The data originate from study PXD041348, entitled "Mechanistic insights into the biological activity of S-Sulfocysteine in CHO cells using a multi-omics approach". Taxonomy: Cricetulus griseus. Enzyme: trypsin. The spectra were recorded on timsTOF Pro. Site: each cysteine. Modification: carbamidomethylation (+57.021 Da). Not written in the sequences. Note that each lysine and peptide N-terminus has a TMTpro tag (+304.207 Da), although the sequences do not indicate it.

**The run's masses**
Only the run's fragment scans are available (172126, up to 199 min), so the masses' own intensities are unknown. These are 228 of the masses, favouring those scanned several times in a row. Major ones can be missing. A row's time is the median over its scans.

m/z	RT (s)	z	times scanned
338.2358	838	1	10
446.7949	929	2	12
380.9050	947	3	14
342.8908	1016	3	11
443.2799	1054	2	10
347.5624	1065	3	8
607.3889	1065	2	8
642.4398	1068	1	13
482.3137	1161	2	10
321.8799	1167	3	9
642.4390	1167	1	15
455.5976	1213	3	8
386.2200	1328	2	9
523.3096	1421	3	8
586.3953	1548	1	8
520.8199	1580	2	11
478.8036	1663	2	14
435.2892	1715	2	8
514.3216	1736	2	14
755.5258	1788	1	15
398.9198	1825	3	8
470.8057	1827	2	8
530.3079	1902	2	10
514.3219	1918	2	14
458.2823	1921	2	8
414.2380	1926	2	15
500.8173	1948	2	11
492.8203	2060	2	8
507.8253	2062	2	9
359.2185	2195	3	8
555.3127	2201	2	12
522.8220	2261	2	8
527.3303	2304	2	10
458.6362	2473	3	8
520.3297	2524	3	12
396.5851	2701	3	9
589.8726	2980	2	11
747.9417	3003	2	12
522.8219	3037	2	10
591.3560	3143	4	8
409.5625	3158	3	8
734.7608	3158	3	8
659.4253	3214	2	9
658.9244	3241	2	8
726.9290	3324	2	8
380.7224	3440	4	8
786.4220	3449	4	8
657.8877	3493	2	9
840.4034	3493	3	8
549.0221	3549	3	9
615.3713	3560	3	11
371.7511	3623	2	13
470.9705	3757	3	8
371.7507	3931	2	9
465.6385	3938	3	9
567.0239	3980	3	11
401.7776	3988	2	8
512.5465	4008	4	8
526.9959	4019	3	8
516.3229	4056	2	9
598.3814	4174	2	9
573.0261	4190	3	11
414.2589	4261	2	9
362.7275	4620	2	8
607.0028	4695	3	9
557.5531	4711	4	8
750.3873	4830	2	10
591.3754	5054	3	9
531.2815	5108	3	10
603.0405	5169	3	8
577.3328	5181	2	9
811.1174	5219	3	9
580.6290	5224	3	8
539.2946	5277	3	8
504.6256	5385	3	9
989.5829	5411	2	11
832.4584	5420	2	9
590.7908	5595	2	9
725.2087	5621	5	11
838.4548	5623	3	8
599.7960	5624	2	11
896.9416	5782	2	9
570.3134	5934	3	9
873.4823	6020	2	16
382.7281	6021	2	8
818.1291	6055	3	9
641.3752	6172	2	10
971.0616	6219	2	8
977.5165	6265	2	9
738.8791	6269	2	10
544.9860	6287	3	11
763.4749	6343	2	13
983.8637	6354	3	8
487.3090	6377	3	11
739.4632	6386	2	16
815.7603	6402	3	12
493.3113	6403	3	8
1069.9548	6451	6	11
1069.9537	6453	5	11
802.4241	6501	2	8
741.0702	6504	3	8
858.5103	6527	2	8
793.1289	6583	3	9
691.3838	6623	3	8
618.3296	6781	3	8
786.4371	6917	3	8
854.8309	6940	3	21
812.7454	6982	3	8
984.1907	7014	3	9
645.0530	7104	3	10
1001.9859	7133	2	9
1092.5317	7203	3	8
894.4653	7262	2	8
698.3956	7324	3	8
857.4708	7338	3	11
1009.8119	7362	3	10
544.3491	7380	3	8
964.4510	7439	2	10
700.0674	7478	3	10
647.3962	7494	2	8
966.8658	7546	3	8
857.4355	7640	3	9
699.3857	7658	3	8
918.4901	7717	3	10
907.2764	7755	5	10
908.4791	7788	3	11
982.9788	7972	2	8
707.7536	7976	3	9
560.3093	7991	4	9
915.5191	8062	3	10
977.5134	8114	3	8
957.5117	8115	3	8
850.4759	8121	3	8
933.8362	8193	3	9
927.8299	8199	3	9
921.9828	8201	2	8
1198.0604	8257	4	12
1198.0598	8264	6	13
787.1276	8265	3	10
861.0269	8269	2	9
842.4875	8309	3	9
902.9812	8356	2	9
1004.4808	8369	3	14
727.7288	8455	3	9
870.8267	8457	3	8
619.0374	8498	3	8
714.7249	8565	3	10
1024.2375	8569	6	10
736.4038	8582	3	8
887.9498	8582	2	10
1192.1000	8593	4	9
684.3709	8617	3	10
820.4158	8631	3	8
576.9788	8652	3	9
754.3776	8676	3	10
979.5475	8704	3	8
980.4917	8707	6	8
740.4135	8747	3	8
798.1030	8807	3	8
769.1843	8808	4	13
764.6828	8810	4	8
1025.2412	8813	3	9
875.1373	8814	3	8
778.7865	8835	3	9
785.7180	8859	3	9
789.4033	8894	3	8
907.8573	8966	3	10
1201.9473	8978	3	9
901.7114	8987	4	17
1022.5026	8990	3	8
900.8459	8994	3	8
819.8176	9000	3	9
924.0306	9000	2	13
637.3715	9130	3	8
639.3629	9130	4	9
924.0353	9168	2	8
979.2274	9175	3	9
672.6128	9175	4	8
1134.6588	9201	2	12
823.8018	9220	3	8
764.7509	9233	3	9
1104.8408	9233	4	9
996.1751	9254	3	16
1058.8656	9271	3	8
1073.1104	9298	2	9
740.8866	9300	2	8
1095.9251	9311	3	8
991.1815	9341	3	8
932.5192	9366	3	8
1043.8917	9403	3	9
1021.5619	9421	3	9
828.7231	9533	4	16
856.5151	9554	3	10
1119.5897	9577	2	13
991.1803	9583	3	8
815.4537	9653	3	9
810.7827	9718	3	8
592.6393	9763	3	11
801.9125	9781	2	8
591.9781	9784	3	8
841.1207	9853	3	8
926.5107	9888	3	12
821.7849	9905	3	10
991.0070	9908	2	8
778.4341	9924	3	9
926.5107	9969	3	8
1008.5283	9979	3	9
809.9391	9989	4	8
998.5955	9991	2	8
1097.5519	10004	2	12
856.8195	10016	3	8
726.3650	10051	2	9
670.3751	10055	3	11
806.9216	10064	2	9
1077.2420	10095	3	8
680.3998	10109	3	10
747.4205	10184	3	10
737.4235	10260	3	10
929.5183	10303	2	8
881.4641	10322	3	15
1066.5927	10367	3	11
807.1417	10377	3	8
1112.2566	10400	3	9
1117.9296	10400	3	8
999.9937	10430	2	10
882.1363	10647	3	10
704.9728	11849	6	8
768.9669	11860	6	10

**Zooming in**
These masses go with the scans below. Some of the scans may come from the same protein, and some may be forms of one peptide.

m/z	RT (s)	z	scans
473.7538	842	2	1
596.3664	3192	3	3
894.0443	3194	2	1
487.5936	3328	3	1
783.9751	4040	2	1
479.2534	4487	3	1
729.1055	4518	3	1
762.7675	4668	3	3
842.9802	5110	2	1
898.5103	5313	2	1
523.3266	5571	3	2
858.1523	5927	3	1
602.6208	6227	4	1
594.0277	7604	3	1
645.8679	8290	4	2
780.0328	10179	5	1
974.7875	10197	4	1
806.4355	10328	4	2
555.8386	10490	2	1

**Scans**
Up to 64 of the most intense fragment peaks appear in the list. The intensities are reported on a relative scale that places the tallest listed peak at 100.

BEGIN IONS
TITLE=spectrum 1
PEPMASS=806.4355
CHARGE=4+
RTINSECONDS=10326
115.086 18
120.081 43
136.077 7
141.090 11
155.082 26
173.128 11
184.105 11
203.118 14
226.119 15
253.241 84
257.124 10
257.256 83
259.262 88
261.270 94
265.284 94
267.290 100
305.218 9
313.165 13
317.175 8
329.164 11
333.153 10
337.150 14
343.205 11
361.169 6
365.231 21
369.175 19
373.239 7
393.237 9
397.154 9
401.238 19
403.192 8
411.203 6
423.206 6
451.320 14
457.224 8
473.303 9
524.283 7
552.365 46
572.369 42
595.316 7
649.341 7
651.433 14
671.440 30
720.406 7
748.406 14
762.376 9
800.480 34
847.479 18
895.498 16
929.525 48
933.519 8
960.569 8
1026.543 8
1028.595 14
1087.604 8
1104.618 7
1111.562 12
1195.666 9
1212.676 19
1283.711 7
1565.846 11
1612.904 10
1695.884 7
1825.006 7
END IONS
First choice: PAVVEEVTTAGPQQIQMLMDEVTK
P(correct): 99%
Next best: -
From: Methionine--tRNA ligase, cytoplasmic (Mars1, G3HW44)
Matched peaks:
451.320  y(1)
552.365  y(2)
651.433  y(3)
895.498  y(5)
1026.543  y(6)
473.303  b(2)
572.369  b(3)
671.440  b(4)
800.480  b(5)
929.525  b(6)
1028.595  b(7)
1825.006  b(15)
1212.676  b(9)-H2O
1283.711  b(10)-H2O
1565.846  b(13)-H2O
226.119  int AGP
595.316  int PQQIQ

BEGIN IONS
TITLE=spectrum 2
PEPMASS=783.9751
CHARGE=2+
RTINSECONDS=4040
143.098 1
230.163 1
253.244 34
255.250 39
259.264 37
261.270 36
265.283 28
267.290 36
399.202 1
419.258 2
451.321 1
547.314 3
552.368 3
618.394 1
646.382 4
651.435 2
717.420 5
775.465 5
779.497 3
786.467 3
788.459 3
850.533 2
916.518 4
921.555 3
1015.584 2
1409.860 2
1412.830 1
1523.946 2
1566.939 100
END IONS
First choice: NQVAAQVTK
P(correct): 90%
Next best: -
From: Methionine--tRNA ligase, cytoplasmic (Mars1, G3HW44)
Matched peaks:
451.321  y(1)
552.368  y(2)
651.435  y(3)
779.497  y(4)
850.533  y(5)
419.258  b(1)
547.314  b(2)
646.382  b(3)
717.420  b(4)
788.459  b(5)
916.518  b(6)
1015.584  b(7)
618.394  a(3)
775.465  prec-NH3^2
1566.939  prec

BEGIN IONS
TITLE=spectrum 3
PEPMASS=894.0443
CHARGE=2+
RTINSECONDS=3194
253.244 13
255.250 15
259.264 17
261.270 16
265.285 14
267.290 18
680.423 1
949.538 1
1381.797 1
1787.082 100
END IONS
First choice: TKGPDAASK
P(correct): 90%
Next best: -
From: 26S proteasome regulatory subunit 4 (Psmc1, A0A3L7HI87)
Matched peaks:
680.423  y(4)
949.538  y(7)
1787.082  prec

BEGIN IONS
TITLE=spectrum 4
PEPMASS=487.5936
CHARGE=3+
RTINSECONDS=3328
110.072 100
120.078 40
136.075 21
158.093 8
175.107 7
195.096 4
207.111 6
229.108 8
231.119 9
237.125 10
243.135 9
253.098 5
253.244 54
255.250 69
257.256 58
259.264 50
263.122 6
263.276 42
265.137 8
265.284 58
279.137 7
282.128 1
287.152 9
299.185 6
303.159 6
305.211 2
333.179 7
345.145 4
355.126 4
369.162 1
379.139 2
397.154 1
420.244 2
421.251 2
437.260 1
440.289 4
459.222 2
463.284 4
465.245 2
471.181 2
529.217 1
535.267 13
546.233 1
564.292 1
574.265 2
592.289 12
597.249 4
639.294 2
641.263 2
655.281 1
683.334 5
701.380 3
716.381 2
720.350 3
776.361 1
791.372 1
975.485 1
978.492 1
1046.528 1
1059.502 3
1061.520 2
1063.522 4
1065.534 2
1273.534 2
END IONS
First choice: no peptide assigned

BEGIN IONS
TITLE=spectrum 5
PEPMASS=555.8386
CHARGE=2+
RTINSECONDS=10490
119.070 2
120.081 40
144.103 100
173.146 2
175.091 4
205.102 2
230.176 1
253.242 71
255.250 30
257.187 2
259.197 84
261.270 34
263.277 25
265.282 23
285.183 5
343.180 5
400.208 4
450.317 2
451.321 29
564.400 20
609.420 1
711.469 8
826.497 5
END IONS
First choice: unassigned

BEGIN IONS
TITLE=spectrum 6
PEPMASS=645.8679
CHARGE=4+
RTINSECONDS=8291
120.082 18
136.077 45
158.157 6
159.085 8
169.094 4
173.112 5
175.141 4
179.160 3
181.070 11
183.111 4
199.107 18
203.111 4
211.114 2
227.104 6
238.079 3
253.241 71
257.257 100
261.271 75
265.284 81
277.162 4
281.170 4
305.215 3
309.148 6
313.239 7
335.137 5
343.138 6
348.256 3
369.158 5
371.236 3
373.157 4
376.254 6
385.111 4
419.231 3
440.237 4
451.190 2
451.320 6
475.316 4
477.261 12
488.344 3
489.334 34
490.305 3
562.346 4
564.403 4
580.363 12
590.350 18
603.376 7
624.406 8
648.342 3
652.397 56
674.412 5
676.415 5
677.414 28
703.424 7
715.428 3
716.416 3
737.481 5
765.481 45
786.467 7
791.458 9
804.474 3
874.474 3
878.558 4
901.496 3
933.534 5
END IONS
First choice: ALYLIATNGTPELQNPEK
P(correct): 99%
Next best: -
From: non-specific serine/threonine protein kinase (Pak2, G3GSK4)
Matched peaks:
451.320  y(1)
580.363  y(2)
677.414  y(3)
791.458  y(4)
376.254  b(1)
489.334  b(2)
652.397  b(3)
765.481  b(4)
878.558  b(5)
562.346  y(2)-H2O
901.496  y(5)-H2O
348.256  a(1)
624.406  a(3)
136.077  imm Y
305.215  cleaved tag

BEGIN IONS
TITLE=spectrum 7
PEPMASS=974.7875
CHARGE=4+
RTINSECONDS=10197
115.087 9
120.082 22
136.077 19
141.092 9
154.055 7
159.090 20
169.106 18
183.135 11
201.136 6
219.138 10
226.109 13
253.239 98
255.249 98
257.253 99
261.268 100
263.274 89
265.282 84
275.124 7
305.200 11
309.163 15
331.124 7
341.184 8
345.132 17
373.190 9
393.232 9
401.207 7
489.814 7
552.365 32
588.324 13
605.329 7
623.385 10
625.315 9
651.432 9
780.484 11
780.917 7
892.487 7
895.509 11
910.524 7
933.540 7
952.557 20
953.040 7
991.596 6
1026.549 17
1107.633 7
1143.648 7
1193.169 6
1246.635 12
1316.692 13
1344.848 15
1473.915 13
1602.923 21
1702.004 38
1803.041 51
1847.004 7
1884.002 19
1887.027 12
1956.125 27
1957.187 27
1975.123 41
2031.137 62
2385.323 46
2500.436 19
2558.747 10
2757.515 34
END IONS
Against scan 1, the neutral mass is about 673.41 Da heavier. The peaks in common include that scan's y(2), y(3), y(5) and y(6). Shifted by that mass: scan 1's b(4) to 1344.848 (b(8) here), b(5) to 1473.915 (b(9) here), b(6) to 1602.923 (b(10) here), b(7) to 1702.004 (b(11) here).
First choice: GSPKPAVVEEVTTAGPQQIQMLMDEVTK
P(correct): 99%
Next best: -
From: Methionine--tRNA ligase, cytoplasmic (Mars1, G3HW44)
Matched peaks:
552.365  y(2)
651.432  y(3)
780.484  y(4)
895.509  y(5)
1026.549  y(6)
489.814  b(4)^2
623.385  b(7)^2
1344.848  b(8)
1473.915  b(9)
1602.923  b(10)
1702.004  b(11)
1803.041  b(12)
952.557  b(13)^2
1975.123  b(14)
2385.323  b(18)
1193.169  b(18)^2
2757.515  b(21)
1847.004  y(13)-H2O
373.190  int IQM
625.315  int PAVVEE

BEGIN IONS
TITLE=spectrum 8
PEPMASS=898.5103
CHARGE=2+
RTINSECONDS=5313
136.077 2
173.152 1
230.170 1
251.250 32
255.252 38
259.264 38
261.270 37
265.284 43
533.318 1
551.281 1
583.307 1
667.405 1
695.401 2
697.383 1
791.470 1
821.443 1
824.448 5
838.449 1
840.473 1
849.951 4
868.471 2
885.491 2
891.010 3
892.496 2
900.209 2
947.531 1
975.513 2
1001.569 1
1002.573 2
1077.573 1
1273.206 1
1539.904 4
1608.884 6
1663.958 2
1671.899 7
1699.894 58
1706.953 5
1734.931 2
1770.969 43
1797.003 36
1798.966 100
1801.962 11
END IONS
First choice: EVYVPNPQNK
P(correct): 90%
Next best: -
From: Large ribosomal subunit protein bL27m (Mrpl27, G3HBF1)
Matched peaks:
1001.569  y(6)
533.318  b(2)
892.496  b(5)
136.077  imm Y

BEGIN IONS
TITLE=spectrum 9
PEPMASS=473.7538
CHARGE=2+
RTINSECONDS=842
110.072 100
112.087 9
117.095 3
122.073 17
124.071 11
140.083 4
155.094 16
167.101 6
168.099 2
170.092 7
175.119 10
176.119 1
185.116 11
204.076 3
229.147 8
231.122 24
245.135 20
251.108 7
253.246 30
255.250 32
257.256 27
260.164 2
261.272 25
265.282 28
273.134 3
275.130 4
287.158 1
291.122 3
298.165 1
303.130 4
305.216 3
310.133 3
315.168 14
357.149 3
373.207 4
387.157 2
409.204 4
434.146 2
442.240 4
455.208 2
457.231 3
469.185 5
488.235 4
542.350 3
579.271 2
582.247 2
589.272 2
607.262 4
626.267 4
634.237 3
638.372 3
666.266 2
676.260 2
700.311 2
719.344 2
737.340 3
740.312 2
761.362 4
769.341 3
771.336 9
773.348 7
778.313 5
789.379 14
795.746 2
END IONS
First choice: unassigned

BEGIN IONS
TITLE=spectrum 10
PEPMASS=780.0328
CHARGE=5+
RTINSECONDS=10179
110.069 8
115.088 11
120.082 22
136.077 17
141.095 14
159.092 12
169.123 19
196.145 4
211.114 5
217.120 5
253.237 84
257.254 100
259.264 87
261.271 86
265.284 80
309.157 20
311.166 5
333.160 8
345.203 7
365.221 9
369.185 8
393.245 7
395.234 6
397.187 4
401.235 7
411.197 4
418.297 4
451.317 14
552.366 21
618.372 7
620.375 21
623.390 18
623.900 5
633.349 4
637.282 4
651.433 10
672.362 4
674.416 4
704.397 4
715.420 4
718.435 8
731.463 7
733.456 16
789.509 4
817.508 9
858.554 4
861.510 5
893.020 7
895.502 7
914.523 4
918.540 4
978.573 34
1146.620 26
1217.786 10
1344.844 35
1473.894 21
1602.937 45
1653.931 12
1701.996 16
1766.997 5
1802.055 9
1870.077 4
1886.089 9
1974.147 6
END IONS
Same neutral mass as scan 7, in a different charge state and at about the same time. Recurring here: scan 7's b(7)^2, b(8), b(9), b(10), b(11), y(2), y(3) and y(5).
First choice: GSPKPAVVEEVTTAGPQQIQMLMDEVTK
P(correct): 90%
Next best: -
From: Methionine--tRNA ligase, cytoplasmic (Mars1, G3HW44)
Matched peaks:
451.317  y(1)
552.366  y(2)
651.433  y(3)
895.502  y(5)
623.390  b(7)^2
1344.844  b(8)
1473.894  b(9)
1602.937  b(10)
1701.996  b(11)
893.020  b(12)-H2O^2
1886.089  b(13)-H2O

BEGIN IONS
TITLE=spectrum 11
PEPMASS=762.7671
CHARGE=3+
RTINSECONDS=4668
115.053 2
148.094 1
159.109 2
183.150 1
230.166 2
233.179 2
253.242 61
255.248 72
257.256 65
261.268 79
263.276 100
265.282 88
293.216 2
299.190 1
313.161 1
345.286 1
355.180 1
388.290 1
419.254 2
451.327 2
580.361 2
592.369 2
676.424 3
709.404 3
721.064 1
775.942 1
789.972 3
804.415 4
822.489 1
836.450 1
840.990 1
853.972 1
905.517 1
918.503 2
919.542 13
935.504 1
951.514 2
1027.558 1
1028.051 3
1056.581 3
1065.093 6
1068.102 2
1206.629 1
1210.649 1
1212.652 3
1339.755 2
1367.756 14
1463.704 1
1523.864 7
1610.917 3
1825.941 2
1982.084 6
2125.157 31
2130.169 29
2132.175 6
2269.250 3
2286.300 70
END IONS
First choice: NQEQMKPLEEK
P(correct): 90%
Next best: -
From: 26S proteasome regulatory subunit 4 (Psmc1, A0A3L7HI87)
Matched peaks:
580.361  y(2)
709.404  y(3)
822.489  y(4)
919.542  y(5)
676.424  y(6)^2
419.254  b(1)
804.415  b(4)
1367.756  b(6)
853.972  b(9)^2
1339.755  a(6)
2286.300  prec

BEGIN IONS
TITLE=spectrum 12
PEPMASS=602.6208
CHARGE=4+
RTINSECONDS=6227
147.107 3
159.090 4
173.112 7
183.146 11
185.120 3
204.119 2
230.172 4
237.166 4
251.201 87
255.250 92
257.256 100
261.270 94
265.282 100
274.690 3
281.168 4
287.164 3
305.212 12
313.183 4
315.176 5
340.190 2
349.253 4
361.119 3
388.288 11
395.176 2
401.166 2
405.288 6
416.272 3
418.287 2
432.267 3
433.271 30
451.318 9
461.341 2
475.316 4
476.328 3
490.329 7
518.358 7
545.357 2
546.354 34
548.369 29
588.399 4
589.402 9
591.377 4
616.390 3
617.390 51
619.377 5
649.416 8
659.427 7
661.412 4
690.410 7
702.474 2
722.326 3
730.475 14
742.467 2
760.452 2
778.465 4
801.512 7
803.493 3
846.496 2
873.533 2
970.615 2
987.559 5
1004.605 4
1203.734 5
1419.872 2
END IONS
First choice: QLALAEGKPIETPK
P(correct): 99%
Next best: -
From: Methionine--tRNA ligase, cytoplasmic (Mars1, G3HW44)
Matched peaks:
451.318  y(1)
548.369  y(2)
274.690  y(2)^2
649.416  y(3)
778.465  y(4)
433.271  b(1)
546.354  b(2)
617.390  b(3)
730.475  b(4)
801.512  b(5)
1419.872  b(8)
760.452  y(4)-H2O
873.533  y(5)-H2O
518.358  a(2)
589.402  a(3)
690.410  int AEGK
305.212  cleaved tag

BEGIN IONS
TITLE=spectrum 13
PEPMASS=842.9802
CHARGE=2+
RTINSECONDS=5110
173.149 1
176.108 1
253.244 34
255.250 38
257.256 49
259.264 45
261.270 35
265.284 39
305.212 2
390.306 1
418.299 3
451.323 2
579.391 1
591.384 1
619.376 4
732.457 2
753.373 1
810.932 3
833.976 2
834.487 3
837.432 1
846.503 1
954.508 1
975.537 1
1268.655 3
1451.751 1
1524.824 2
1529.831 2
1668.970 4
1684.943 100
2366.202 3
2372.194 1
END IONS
First choice: SQVINEMQK
P(correct): 90%
Next best: -
From: Autophagy protein 5 (Atg5, A0A9J7GRF0)
Matched peaks:
451.323  y(1)
619.376  b(3)
732.457  b(4)
846.503  b(5)
975.537  b(6)
591.384  a(3)
833.976  prec-H2O^2

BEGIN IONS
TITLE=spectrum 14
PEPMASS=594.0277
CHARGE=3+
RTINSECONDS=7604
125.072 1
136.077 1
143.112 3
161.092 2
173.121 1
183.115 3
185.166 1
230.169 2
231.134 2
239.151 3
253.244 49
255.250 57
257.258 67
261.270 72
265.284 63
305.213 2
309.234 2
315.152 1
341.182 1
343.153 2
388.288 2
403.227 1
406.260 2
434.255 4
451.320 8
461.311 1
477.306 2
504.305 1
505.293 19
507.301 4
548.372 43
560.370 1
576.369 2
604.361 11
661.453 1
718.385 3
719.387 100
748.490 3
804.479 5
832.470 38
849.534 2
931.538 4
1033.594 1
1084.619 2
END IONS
First choice: EAVDLVTSLPK
P(correct): 99%
Next best: -
From: Large ribosomal subunit protein bL27m (Mrpl27, G3HBF1)
Matched peaks:
451.320  y(1)
548.372  y(2)
661.453  y(3)
748.490  y(4)
849.534  y(5)
434.255  b(1)
505.293  b(2)
604.361  b(3)
719.387  b(4)
832.470  b(5)
931.538  b(6)
406.260  a(1)
576.369  a(3)
804.479  a(5)
305.213  cleaved tag

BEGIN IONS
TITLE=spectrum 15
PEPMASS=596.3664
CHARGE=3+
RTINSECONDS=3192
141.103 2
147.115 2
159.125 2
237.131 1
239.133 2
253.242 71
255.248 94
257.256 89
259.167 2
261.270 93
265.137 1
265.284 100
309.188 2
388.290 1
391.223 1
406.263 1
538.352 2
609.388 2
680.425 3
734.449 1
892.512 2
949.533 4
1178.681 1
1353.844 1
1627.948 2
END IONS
First choice: TKGPDAASK
P(correct): 90%
Next best: -
From: 26S proteasome regulatory subunit 4 (Psmc1, A0A3L7HI87)
Matched peaks:
538.352  y(2)
609.388  y(3)
680.425  y(4)
892.512  y(6)
949.533  y(7)
406.263  b(1)

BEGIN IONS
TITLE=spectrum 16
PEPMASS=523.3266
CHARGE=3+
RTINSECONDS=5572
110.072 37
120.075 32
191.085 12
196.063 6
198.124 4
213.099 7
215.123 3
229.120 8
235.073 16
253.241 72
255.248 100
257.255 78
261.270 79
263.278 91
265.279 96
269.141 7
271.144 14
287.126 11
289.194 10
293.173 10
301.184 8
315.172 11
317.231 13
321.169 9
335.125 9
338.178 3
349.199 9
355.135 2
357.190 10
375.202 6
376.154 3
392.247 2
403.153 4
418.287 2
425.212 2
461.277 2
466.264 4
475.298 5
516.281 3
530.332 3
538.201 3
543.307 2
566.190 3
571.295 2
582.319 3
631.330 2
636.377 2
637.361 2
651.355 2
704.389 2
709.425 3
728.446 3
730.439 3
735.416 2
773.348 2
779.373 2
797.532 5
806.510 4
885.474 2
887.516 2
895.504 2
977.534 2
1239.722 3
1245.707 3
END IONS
First choice: no peptide assigned

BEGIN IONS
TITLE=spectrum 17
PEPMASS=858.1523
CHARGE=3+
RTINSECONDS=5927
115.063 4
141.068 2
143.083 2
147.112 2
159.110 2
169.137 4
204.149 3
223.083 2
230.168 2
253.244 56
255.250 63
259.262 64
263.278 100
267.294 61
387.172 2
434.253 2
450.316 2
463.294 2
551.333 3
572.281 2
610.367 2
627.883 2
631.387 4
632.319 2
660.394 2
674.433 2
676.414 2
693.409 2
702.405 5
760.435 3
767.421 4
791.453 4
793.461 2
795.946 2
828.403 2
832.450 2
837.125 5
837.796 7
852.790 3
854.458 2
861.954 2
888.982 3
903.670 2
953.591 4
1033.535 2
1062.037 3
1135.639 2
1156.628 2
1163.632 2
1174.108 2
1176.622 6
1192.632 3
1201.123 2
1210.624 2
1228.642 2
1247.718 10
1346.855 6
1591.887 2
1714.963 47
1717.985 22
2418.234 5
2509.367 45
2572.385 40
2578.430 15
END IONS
First choice: no confident match

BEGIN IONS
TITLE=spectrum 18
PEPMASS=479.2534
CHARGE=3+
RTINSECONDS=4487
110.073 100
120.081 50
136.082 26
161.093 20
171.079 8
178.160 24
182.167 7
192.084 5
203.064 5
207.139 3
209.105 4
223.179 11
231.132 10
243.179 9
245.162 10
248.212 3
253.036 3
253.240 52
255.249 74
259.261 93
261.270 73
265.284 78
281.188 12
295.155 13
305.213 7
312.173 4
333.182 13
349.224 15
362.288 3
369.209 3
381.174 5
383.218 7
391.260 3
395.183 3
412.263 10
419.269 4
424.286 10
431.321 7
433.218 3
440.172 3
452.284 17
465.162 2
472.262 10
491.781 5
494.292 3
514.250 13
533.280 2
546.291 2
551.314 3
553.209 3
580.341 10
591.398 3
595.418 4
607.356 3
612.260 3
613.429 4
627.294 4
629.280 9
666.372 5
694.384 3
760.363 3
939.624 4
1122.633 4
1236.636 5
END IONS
First choice: FQNLDMAHR
P(correct): 99%
Next best: -
From: Putative RNA-binding protein 15B (A0A8C2QJ04)
Matched peaks:
312.173  y(2)
383.218  y(3)
514.250  y(4)
629.280  y(5)
452.284  b(1)
580.341  b(2)
694.384  b(3)
295.155  y(2)-NH3
612.260  y(5)-NH3
424.286  a(1)
110.073  imm H
120.081  imm F
305.213  cleaved tag

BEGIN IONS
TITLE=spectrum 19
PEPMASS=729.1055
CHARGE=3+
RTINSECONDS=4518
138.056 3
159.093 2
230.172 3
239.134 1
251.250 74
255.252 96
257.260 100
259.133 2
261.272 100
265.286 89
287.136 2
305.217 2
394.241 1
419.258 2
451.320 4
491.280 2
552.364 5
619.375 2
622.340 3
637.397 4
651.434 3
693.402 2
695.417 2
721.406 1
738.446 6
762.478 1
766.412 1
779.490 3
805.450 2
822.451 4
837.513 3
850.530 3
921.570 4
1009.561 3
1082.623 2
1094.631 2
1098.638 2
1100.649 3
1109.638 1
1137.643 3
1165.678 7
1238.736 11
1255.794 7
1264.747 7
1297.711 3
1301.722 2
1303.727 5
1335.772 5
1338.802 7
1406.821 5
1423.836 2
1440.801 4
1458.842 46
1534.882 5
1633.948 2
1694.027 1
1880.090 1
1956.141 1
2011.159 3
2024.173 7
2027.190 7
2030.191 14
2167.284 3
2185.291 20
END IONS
Against scan 2, this peptide measures about 618.36 Da heavier. The peaks in common include scan 2's y(1), y(2), y(3), y(4) and y(5). Moved by the same mass: scan 2's b(2) to 1165.678 (b(5) here), b(3) to 1264.747 (b(6) here), b(4) to 1335.772 (b(7) here), b(5) to 1406.821 (b(8) here), b(6) to 1534.882 (b(9) here).
First choice: ADKNQVAAQVTK
P(correct): 90%
Next best: -
From: Methionine--tRNA ligase, cytoplasmic (Mars1, G3HW44)
Matched peaks:
451.320  y(1)
552.364  y(2)
651.434  y(3)
779.490  y(4)
850.530  y(5)
921.570  y(6)
491.280  b(2)
1165.678  b(5)
1264.747  b(6)
1335.772  b(7)
1406.821  b(8)
1534.882  b(9)
1633.948  b(10)

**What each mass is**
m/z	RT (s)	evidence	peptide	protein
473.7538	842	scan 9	no label	-
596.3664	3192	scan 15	TKGPDAASK	Psmc1
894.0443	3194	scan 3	TKGPDAASK	Psmc1
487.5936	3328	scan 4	no label	-
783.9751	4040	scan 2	NQVAAQVTK	Mars1
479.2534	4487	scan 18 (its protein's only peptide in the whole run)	FQNLDMAHR	Putative RNA-binding protein 15B (A0A8C2QJ04) (rests on one peptide)
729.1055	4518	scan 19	ADKNQVAAQVTK	Mars1
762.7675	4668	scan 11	NQEQMKPLEEK	Psmc1
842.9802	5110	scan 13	SQVINEMQK	Atg5
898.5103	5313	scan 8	EVYVPNPQNK	Mrpl27
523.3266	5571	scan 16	no label	-
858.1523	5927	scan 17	no label	-
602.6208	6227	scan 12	QLALAEGKPIETPK	Mars1
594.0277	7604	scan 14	EAVDLVTSLPK	Mrpl27
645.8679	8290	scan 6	ALYLIATNGTPELQNPEK	Pak2
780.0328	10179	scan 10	GSPKPAVVEEVTTAGPQQIQMLMDEVTK	Mars1
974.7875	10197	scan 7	GSPKPAVVEEVTTAGPQQIQMLMDEVTK	Mars1
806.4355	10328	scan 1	PAVVEEVTTAGPQQIQMLMDEVTK	Mars1
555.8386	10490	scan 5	no label	-

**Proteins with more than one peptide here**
- Scans 1, 2, 7, 10, 12 and 19: 5 peptides of Methionine--tRNA ligase, cytoplasmic (Mars1, G3HW44). These scans cover residues 832-859, 872-883 and 890-903 of its 908 residues.
- Scans 3, 11 and 15: 2 peptides of 26S proteasome regulatory subunit 4 (Psmc1, A0A3L7HI87). These scans cover residues 40-48 and 81-91 of its 440 residues.
- Scans 8 and 14: 2 peptides of Large ribosomal subunit protein bL27m (Mrpl27, G3HBF1). These scans cover residues 100-120 of its 146 residues.